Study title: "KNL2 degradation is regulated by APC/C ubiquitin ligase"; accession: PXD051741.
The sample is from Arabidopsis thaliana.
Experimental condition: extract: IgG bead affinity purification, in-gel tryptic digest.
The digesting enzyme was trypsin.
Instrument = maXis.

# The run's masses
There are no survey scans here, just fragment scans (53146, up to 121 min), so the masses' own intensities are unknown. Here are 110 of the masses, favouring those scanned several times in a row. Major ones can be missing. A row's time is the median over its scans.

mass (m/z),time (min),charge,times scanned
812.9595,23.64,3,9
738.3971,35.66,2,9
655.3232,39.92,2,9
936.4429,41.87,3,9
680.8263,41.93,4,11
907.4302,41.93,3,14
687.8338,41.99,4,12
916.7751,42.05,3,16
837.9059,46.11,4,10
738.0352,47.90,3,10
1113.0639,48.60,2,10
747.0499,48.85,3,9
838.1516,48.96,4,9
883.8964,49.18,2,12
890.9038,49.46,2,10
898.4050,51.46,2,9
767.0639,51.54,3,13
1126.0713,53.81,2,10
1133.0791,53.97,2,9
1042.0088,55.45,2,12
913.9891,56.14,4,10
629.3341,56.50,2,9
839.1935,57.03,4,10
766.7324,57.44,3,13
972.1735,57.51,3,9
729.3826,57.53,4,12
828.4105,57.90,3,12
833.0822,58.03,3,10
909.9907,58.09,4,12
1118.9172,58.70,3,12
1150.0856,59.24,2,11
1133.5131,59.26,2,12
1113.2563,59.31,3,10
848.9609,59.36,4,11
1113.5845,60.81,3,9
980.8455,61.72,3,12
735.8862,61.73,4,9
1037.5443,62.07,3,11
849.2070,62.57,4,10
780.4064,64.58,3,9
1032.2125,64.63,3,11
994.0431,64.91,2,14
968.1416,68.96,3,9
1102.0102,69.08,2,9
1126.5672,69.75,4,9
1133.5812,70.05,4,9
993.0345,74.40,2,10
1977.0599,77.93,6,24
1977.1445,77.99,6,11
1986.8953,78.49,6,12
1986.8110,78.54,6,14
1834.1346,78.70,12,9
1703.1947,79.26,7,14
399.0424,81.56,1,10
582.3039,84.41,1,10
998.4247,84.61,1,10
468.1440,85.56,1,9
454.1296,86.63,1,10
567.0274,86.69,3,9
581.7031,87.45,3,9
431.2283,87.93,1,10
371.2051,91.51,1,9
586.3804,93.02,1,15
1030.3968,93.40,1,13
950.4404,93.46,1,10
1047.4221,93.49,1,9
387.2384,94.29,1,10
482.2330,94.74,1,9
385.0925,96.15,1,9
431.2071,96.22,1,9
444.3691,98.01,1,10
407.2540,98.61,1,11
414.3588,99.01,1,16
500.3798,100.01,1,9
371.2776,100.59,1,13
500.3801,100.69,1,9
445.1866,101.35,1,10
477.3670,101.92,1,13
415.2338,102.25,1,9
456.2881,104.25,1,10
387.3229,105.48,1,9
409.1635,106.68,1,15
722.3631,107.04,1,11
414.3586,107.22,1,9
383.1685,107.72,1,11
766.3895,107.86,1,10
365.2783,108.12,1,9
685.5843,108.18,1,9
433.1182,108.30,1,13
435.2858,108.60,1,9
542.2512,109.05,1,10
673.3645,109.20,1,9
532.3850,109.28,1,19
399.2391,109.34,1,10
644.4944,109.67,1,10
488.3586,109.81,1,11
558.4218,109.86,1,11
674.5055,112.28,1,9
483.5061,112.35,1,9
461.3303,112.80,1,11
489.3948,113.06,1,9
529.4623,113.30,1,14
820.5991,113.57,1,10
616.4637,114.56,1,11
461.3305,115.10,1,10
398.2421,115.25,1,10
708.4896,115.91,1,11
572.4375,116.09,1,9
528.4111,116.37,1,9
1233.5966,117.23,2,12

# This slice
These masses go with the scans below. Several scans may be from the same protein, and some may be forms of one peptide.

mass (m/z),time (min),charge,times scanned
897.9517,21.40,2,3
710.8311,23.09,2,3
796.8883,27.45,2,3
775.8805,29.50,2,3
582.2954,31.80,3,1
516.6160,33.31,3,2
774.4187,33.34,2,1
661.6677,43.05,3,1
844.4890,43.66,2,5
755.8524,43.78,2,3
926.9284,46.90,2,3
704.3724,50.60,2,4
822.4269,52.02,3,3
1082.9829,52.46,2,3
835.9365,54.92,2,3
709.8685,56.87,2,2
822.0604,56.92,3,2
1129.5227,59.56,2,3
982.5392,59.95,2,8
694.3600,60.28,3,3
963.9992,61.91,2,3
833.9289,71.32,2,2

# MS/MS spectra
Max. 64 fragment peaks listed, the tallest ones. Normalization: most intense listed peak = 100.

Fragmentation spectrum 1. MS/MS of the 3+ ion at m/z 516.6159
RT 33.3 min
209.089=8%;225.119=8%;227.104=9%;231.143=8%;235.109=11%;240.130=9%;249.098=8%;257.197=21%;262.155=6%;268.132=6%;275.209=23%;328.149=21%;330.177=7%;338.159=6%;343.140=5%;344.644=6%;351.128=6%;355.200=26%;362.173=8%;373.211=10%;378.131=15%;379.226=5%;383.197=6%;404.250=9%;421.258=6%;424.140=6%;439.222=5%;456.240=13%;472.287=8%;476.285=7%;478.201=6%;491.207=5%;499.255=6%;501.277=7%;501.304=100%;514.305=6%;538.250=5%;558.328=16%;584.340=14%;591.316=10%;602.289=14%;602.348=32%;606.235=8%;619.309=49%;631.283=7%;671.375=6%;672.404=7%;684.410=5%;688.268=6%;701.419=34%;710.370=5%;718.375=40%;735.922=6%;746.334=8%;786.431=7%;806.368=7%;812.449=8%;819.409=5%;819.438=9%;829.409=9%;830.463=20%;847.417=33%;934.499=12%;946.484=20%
Fragment matches: y2 = 275.209; y3 = 404.250; y4 = 501.304; y5 = 602.348; y6 = 701.419; y7 = 830.463; y12++ = 710.370; b5 = 619.309; b6 = 718.375; b7 = 847.417; b8 = 946.484; y2-H2O = 257.197; y5-H2O = 584.340; y7-H2O = 812.449; b5-NH3 = 602.289; b7-H2O = 829.409; a5 = 591.316; internal PE = 227.104; internal TPE = 328.149; internal PEK = 355.200; internal FDV = 362.173; internal DFD = 378.131
What it could be:
#1 KIDFDVEVTPEKK (very strong, 99%)

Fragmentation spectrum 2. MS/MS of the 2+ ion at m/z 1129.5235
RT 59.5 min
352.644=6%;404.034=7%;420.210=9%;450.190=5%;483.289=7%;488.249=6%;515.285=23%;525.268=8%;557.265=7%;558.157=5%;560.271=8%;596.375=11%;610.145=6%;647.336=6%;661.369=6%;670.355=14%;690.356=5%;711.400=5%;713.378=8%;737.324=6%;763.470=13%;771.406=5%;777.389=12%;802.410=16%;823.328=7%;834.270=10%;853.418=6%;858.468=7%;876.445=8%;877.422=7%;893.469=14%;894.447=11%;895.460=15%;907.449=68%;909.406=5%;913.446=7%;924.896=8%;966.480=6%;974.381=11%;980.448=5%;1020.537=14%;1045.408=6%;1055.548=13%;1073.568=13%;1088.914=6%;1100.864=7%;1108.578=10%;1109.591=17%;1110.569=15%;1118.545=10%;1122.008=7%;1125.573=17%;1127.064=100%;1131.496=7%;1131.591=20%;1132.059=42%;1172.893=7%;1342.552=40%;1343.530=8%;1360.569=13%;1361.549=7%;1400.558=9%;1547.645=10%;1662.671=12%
Fragment matches: y6 = 823.328; y11 = 1400.558; y12 = 1547.645; y13 = 1662.671; b5 = 483.289; b6 = 596.375; b7 = 711.400; b8 = 858.468; b10 = 1073.568; b10-H2O = 1055.548
What it could be:
#1 ALLNALDFSQTNFENEM(+15.99)ER (strong, 90%)

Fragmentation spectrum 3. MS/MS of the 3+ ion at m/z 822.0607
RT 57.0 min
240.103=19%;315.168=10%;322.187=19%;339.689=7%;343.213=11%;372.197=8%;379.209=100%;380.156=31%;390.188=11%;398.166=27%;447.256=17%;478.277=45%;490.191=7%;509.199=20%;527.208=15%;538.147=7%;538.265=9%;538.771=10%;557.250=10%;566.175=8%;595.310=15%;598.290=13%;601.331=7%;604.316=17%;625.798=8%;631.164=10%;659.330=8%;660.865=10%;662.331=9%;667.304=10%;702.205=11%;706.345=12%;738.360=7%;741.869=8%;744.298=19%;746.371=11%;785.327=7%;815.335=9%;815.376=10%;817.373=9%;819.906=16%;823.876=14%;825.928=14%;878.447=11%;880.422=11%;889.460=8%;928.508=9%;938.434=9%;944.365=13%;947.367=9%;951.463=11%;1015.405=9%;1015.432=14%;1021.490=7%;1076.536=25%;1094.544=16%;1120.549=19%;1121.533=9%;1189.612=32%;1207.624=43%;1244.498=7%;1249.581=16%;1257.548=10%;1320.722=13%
Fragment matches: y2 = 322.187; y3 = 379.209; y4 = 478.277; y6 = 744.298; y7 = 815.335; y8 = 944.365; y9 = 1015.405; y11 = 1257.548; b11 = 1094.544; b12 = 1207.624; b12++ = 604.316; b13 = 1320.722; b13++ = 660.865; b11-H2O = 1076.536; b11-H2O++ = 538.771; b12-H2O = 1189.612; b12-H2O++ = 595.310
What it could be:
#1 AVVELHTADGTLIEAEAC(+47.98)DVGFR (weak, 40%)
#2 another sequence or form (weak, 60%)

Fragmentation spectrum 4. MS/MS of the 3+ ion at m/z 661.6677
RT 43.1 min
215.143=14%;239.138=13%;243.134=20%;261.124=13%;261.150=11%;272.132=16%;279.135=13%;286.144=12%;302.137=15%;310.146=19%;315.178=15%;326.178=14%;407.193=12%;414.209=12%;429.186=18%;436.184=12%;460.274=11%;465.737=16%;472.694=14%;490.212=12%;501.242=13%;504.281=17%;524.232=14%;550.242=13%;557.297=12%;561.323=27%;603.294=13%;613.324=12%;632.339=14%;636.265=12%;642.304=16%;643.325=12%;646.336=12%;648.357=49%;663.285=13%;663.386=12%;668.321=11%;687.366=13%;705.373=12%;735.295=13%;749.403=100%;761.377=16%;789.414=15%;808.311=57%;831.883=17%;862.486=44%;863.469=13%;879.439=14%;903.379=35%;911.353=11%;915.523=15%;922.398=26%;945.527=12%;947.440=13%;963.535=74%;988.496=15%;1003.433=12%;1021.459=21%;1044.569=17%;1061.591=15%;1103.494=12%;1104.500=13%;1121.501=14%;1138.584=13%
Fragment matches: y4 = 460.274; y5 = 561.323; y6 = 648.357; y7 = 749.403; y8 = 862.486; y9 = 963.535; b3 = 407.193; b4++ = 261.124; b5 = 636.265; b7 = 808.311; b10 = 1121.501; b12++ = 668.321; y9-H2O = 945.527; b8-H2O = 903.379; b9-NH3 = 1003.433; b10-H2O = 1103.494; internal EL = 243.134; internal TAE = 302.137; b10-H2O M+1 = 1104.500
What it could be:
#1 YKDNDGDLVTITSTAELK (very strong, 99%)

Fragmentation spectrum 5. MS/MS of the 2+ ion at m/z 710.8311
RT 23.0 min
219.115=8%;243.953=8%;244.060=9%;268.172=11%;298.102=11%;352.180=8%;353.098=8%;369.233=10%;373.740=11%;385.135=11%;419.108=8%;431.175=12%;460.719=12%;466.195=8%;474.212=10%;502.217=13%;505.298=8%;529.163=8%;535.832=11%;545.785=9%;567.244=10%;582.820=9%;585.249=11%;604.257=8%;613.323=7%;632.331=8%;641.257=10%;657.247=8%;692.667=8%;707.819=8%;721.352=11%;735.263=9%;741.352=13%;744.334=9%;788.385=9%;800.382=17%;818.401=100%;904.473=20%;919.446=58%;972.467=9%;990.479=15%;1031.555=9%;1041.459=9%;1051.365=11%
Fragment matches: y7 = 721.352; y8 = 818.401; y9 = 919.446; y10 = 990.479; b4 = 431.175; b5 = 502.217; y8-H2O = 800.382; y10-H2O = 972.467; b6-H2O = 585.249
What it could be:
#1 SVEDATPSAEATSR (strong, 90%)

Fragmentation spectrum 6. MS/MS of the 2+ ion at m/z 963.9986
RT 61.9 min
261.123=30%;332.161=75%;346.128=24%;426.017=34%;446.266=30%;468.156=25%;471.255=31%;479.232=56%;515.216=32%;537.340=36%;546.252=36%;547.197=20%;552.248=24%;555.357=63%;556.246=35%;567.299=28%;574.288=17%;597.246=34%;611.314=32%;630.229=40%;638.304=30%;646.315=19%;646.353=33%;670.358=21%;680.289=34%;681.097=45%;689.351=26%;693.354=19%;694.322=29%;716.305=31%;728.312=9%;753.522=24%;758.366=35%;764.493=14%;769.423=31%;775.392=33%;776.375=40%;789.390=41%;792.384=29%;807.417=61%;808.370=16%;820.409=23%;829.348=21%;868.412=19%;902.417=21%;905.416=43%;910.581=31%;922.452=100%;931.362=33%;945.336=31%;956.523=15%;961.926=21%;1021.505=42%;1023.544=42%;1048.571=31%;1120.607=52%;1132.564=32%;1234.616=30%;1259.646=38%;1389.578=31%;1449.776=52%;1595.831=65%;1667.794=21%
Fragment matches: y4 = 446.266; y8 = 922.452; y9 = 1021.505; y10 = 1120.607; y14 = 1595.831; b2 = 261.123; b3 = 332.161; b4 = 479.232; b6 = 694.322; b7 = 807.417; b15 = 1667.794; y8-NH3 = 905.416; b7-H2O = 789.390
What it could be:
#1 M(+15.99)IAFNTLVVTEM(+15.99)VADIK (very strong, 99%)

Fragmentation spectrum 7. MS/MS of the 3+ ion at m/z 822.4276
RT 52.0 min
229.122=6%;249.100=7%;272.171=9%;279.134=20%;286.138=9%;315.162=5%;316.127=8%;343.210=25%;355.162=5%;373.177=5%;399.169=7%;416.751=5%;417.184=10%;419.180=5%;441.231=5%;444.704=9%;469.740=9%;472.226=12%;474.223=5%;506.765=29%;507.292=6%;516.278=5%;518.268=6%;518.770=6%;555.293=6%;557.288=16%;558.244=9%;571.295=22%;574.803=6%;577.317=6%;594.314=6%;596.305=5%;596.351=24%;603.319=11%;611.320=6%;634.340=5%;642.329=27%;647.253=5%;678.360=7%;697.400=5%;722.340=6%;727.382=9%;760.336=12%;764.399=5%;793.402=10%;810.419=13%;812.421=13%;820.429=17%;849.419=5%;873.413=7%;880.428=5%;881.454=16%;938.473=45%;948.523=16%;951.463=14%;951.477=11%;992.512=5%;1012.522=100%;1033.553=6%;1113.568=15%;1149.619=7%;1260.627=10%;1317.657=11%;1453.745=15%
Fragment matches: y2 = 272.171; y3 = 343.210; y6 = 596.351; y7 = 697.400; y10 = 1012.522; y10++ = 506.765; y11 = 1113.568; y11++ = 557.288; y12 = 1260.627; y13 = 1317.657; y15++ = 764.399; b4 = 472.226; b5 = 571.295; b6 = 642.329; b8 = 810.419; b9 = 881.454; b10 = 938.473; b15 = 1453.745; y10-CH4SO = 948.523; b5-CH4SO = 507.292; internal PIGFT = 516.278
What it could be:
#1 M(+15.99)PQVVAPAAGPIGFTPM(+15.99)ATPGVAPR (very strong, 98%)

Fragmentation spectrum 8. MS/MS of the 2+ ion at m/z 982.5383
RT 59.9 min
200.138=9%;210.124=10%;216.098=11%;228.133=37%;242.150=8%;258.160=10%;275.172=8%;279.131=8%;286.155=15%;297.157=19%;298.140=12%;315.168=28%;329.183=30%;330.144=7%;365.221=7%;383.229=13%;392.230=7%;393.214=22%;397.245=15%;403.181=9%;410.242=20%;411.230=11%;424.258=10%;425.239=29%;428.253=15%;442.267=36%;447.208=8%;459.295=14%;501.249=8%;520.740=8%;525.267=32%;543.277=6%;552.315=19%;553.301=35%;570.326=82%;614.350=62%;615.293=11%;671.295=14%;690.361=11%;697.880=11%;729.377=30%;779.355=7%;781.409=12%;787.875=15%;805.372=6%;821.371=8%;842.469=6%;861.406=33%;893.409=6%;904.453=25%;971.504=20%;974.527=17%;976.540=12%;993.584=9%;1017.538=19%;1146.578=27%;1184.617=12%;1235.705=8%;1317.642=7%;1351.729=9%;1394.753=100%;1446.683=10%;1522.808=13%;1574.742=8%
Fragment matches: no ion series assigned
What it could be: no confident match

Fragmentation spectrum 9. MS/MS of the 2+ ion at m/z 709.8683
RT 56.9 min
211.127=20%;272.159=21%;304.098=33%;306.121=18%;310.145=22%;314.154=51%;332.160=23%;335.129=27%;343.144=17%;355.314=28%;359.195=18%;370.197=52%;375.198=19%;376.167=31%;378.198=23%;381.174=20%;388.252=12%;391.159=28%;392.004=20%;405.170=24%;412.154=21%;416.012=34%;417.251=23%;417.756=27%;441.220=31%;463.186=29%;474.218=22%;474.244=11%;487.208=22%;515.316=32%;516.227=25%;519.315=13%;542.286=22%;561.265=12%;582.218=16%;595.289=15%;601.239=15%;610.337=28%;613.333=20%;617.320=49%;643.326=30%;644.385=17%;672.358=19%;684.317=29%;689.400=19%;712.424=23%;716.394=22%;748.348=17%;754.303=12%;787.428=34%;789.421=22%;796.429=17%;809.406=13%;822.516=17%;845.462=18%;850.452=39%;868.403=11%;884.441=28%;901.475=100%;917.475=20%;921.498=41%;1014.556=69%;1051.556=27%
Fragment matches: y5 = 617.320; y6 = 716.394; y7 = 787.428; y8 = 901.475; y9 = 1014.556; b4 = 405.170; y8-NH3 = 884.441
What it could be:
#1 EAGFLNAVDEVVR (strong, 90%)

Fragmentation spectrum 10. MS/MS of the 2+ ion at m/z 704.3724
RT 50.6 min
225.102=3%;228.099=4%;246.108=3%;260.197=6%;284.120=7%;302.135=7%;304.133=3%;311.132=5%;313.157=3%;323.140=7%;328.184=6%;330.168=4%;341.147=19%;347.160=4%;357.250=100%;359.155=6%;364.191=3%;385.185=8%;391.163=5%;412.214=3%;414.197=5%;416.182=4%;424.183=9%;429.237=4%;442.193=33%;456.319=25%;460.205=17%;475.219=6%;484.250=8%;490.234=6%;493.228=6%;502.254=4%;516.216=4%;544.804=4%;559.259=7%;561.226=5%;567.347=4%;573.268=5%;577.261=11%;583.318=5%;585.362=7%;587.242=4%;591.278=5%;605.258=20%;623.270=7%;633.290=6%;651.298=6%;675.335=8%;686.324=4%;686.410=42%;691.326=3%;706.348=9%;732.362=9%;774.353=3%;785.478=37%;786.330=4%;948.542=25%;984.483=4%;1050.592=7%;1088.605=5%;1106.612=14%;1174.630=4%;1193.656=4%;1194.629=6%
Fragment matches: y2 = 260.197; y3 = 357.250; y4 = 456.319; y5 = 585.362; y6 = 686.410; y7 = 785.478; y8 = 948.542; y10 = 1106.612; b3 = 302.135; b4 = 359.155; b5 = 460.205; b6 = 623.270; y5-H2O = 567.347; y10-H2O = 1088.605; y10-H2O++ = 544.804; b4-H2O = 341.147; b5-H2O = 442.193; b6-H2O = 605.258; internal TSG-H2O = 228.099; internal TSG = 246.108; internal VTE = 330.168; internal VTEV = 429.237; internal YVTE = 493.228
What it could be:
#1 (+42.01)-ATSGTYVTEVPLK (very strong, 99%)

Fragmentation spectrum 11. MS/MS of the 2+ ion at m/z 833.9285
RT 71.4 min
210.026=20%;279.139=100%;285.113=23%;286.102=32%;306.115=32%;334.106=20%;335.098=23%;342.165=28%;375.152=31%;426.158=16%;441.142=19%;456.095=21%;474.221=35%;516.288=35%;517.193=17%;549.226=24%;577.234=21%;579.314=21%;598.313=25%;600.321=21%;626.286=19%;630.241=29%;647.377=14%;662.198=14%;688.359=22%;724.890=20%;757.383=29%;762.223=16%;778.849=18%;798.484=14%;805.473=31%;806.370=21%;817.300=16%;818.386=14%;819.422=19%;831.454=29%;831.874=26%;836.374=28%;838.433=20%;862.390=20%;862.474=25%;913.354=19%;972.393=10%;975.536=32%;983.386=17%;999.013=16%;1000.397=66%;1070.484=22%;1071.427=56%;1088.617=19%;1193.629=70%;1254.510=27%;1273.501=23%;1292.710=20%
Fragment matches: y5 = 579.314; y7 = 805.473; y11 = 1193.629; y12 = 1292.710; b4 = 375.152; b5 = 474.221; b9 = 862.390; y10-H2O = 1088.617; b3-H2O = 286.102
What it could be:
#1 DSTAVSDSVLLLFGDK (strong, 90%)

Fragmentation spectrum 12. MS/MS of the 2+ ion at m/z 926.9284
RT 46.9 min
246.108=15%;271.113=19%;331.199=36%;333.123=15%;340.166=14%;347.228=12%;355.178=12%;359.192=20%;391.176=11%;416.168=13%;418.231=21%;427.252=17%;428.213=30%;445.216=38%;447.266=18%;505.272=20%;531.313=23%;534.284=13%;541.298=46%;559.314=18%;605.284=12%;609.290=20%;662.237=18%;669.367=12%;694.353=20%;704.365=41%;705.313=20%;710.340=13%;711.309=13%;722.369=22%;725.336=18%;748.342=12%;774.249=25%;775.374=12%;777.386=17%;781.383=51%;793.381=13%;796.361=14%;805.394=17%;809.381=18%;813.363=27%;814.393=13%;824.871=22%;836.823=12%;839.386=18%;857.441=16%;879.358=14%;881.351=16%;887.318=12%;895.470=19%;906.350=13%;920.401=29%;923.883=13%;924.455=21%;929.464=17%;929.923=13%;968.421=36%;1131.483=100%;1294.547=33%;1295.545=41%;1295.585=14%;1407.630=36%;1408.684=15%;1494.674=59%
Fragment matches: y3 = 347.228; y7 = 839.386; y8 = 968.421; y9 = 1131.483; y10 = 1294.547; y11 = 1407.630; y12 = 1494.674; b3 = 246.108; b4 = 359.192; b6 = 559.314; b7 = 722.369; b5-H2O = 428.213; b6-H2O = 541.298; b7-H2O = 704.365; a4 = 331.199; a6 = 531.313; y10 M+1 = 1295.545
What it could be:
#1 STGISLYYEM(+15.99)TDESLK (very strong, 99%)

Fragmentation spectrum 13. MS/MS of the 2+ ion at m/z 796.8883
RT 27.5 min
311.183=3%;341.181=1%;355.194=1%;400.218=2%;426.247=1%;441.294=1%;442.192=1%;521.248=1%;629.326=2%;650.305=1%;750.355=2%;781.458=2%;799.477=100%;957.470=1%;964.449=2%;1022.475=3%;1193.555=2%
Fragment matches: y4 = 521.248; y6 = 750.355; y8 = 964.449; y11 = 1193.555; b4 = 400.218; b7 = 629.326; y9-CH4SO = 957.470
What it could be:
#1 SAIQTAGDVTQM(+15.99)QAR (strong, 90%)

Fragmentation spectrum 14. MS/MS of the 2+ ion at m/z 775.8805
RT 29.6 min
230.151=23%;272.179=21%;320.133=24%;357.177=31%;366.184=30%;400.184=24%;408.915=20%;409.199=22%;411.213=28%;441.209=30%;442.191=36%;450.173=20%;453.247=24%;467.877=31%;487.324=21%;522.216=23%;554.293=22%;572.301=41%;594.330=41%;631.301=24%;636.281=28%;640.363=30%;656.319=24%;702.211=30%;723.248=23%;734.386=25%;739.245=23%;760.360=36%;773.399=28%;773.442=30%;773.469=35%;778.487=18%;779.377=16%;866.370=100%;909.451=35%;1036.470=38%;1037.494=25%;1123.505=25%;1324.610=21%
Fragment matches: y6 = 636.281; y8 = 866.370; y10 = 1036.470; y11 = 1123.505; b6 = 572.301; b6-H2O = 554.293
What it could be:
#1 LLNSSGITESGESEK (strong, 90%)

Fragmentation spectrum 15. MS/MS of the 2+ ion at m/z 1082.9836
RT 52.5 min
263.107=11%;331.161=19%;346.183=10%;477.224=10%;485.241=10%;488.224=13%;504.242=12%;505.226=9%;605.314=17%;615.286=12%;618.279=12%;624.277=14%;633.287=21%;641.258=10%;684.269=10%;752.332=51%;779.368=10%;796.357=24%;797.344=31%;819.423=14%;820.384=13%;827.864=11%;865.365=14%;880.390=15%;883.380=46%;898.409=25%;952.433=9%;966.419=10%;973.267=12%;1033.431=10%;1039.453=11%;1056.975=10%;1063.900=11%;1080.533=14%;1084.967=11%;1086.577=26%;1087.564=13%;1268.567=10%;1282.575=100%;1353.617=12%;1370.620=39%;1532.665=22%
Fragment matches: y5 = 624.277; y6 = 752.332; y7 = 880.390; y11 = 1282.575; y13 = 1532.665; b4 = 505.226; b5 = 633.287; b6 = 796.357; b7 = 883.380; b5-H2O = 615.286; b7-H2O = 865.365; internal LDFQ = 504.242
What it could be:
#1 ELDFQYSPFSAQQSM(+15.99)QSR (strong, 90%)

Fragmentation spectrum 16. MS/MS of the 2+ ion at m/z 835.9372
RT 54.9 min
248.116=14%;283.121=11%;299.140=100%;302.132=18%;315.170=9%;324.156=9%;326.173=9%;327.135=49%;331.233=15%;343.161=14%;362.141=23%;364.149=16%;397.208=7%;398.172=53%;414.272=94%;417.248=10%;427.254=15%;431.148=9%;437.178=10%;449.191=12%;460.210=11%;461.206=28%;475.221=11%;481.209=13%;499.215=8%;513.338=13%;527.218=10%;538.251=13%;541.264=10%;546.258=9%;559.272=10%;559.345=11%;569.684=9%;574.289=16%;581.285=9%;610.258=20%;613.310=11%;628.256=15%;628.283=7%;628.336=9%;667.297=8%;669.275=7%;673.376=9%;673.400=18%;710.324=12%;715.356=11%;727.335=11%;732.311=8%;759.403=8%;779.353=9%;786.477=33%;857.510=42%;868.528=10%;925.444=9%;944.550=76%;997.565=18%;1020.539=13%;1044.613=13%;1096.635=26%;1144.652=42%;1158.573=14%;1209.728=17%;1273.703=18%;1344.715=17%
Fragment matches: y3 = 331.233; y5 = 559.345; y6 = 673.400; y7 = 786.477; y8 = 857.510; y9 = 944.550; y11 = 1144.652; y12 = 1273.703; y13 = 1344.715; b2 = 327.135; b3 = 398.172; b4 = 527.218; b5 = 628.256; b6 = 727.335; y12-H2O++ = 628.336; b5-H2O = 610.258; a2 = 299.140; internal NEV = 343.161; internal YAE = 364.149
What it could be:
#1 YYAETVSALNEVLAK (very strong, 99%)

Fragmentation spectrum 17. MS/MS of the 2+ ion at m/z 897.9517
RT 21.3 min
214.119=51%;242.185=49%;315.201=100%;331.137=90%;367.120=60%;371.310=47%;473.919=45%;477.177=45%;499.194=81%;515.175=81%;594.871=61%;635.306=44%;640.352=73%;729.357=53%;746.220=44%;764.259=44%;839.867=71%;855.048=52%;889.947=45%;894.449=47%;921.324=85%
Fragment matches: y3 = 315.201; y7 = 729.357; b2 = 242.185
What it could be:
#1 KLPANDQEAVGNNEPAK (weak, 60%)
#2 another sequence or form (weak, 40%)

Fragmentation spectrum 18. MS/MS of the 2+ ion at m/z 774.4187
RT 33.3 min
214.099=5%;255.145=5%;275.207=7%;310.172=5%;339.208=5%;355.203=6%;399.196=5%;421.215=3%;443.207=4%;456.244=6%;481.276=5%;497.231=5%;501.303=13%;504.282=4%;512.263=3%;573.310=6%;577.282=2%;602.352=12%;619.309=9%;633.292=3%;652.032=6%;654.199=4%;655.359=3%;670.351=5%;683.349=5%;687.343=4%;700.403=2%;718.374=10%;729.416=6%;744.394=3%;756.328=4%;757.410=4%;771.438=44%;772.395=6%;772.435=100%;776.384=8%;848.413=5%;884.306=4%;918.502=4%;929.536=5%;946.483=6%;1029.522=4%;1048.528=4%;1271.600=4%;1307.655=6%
Same neutral mass as scan 1, in a different charge state and at about the same time. Shared peaks include that scan's b5, b6, b8, y2, y4 and y5.
Fragment matches: y2 = 275.207; y4 = 501.303; y5 = 602.352; y8 = 929.536; b4 = 504.282; b5 = 619.309; b6 = 718.374; b8 = 946.483; b9-H2O = 1029.522; internal TPEK = 456.244
What it could be:
#1 KIDFDVEVTPEKK (very strong, 99%)

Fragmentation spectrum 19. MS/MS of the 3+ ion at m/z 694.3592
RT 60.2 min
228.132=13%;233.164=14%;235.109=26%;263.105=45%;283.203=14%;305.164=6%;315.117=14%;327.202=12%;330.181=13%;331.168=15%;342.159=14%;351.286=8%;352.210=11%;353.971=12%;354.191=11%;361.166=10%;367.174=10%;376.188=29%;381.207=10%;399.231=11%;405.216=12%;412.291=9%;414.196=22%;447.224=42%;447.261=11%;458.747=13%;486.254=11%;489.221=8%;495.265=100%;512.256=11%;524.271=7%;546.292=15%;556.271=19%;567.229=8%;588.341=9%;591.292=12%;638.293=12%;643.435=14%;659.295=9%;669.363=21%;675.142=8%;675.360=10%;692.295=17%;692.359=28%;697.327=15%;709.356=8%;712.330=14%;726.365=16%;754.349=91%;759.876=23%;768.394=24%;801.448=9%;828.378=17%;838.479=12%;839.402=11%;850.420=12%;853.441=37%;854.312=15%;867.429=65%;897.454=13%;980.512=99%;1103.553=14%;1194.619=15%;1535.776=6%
Fragment matches: y4 = 495.265; y6 = 697.327; y7 = 754.349; y8 = 867.429; y9 = 980.512; y14 = 1535.776; y14++ = 768.394; y16++ = 853.441; b2 = 263.105; b3 = 376.188; b4 = 447.224; b5 = 546.292; y8-NH3 = 850.420; y14-NH3++ = 759.876; a2 = 235.109; internal VQ = 228.132; internal NVL = 327.202; internal AVQD = 414.196
What it could be:
#1 FDLAVQDVNVLLGSDPNHK (very strong, 99%)

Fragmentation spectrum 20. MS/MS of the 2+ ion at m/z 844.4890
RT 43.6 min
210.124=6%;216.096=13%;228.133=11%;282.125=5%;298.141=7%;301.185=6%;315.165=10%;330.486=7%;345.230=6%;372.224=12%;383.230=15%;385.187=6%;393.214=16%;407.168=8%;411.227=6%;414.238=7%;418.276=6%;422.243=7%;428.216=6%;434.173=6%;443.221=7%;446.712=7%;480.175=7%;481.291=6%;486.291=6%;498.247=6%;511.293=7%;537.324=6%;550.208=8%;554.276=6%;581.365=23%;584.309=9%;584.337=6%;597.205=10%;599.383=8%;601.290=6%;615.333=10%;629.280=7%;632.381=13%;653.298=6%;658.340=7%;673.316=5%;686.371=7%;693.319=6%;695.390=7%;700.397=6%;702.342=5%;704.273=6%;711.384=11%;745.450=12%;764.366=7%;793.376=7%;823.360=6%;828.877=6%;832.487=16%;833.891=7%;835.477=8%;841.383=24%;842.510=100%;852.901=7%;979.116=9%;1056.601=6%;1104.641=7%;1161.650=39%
Fragment matches: y3 = 345.230; y6 = 632.381; y7 = 745.450; y8 = 832.487; y11 = 1104.641; y12 = 1161.650; b4 = 414.238; b6 = 584.337; b11 = 1056.601; y14-NH3++ = 686.371; precursor-H2O++ = 835.477
What it could be:
#1 SLVNLGGSKSISISVAR (strong, 90%)

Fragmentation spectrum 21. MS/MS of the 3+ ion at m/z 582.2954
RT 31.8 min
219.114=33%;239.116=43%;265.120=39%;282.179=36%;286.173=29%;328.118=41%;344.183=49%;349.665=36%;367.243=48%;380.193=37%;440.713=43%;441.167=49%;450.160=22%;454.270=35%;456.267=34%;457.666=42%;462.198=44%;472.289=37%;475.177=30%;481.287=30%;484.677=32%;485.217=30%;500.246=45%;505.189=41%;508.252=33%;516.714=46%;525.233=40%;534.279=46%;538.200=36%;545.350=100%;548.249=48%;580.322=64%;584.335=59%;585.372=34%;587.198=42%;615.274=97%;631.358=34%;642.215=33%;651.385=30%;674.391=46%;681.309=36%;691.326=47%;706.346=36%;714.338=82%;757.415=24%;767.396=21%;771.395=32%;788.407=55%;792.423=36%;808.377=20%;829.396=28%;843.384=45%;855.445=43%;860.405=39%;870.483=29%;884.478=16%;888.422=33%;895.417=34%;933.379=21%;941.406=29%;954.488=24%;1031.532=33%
Fragment matches: y4 = 545.350; y5 = 674.391; y8 = 1031.532; b4 = 500.246; b5 = 615.274; b6 = 714.338; b7 = 843.384; y6-H2O = 771.395; y7-H2O = 884.478
What it could be:
#1 RVDEDVELDEEKLR (strong, 90%)

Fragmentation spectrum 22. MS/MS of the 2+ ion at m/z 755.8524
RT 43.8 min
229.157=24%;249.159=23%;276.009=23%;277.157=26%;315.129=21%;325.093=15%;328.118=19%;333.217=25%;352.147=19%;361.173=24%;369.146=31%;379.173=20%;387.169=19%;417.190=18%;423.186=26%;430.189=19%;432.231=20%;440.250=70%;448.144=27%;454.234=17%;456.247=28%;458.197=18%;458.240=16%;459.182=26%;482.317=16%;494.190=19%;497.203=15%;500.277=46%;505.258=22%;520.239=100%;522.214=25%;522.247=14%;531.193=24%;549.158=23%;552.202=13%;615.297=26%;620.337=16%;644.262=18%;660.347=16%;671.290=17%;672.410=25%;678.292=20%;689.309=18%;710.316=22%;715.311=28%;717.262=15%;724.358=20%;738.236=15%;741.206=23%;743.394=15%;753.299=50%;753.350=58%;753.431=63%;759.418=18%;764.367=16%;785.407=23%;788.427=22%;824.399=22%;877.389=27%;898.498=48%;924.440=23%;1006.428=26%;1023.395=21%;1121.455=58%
Fragment matches: y3 = 423.186; y4 = 520.239; y7 = 877.389; y8 = 1006.428; y9 = 1121.455; b4 = 505.258; y7-H2O++ = 430.189; a2 = 249.159
What it could be:
#1 LYLDEDELPEM(+15.99)K (very strong, 99%)

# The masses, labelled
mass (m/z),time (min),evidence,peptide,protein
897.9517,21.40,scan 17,KLPANDQEAVGNNEPAK (uncertain),"SAP domain-containing protein (A0A178V0X9), if the peptide is right"
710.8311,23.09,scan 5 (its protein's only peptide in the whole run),SVEDATPSAEATSR,Flocculation protein (DUF1296) (Q0WUY5) (rests on one peptide)
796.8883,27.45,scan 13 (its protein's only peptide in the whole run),SAIQTAGDVTQM(+15.99)QAR,COBL7 (rests on one peptide)
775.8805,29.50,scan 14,LLNSSGITESGESEK,CCHC-type domain-containing protein (A0A5S9YCR3)
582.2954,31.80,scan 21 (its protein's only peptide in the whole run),RVDEDVELDEEKLR,MCM4 (rests on one peptide)
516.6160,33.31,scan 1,KIDFDVEVTPEKK,KNL2
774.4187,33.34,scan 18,KIDFDVEVTPEKK,KNL2
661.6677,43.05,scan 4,YKDNDGDLVTITSTAELK,CLMP1
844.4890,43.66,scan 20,SLVNLGGSKSISISVAR,"KRT1 of Homo sapiens (or a close relative), a contaminant"
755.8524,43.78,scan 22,LYLDEDELPEM(+15.99)K,XYL1
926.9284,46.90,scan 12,STGISLYYEM(+15.99)TDESLK,LOS1
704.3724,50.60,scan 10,(+42.01)-ATSGTYVTEVPLK,AT4G23670 protein (Q9SUR0) (or a close relative)
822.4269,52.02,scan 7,M(+15.99)PQVVAPAAGPIGFTPM(+15.99)ATPGVAPR,SEC31B
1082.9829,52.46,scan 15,ELDFQYSPFSAQQSM(+15.99)QSR,At1g29350/F15D2_27 (Q8W0Z3)
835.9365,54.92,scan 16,YYAETVSALNEVLAK,PSBQ1
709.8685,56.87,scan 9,EAGFLNAVDEVVR,GSH1
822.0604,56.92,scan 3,AVVELHTADGTLIEAEAC(+47.98)DVGFR (only a guess),"lacZ, if the peptide is right"
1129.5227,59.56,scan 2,ALLNALDFSQTNFENEM(+15.99)ER,Importin N-terminal domain-containing protein (A0A178VBV4)
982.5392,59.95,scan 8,no label,-
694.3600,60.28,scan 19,FDLAVQDVNVLLGSDPNHK,CLMP1
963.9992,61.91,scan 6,M(+15.99)IAFNTLVVTEM(+15.99)VADIK,TIC110
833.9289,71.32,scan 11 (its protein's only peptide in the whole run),DSTAVSDSVLLLFGDK,At1g48650 (rests on one peptide)

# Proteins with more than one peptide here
- Scans 4 and 19: 2 peptides of Protein CLMP1 (CLMP1, O48802). These scans cover residues 141-159 and 333-350 of its 751 residues.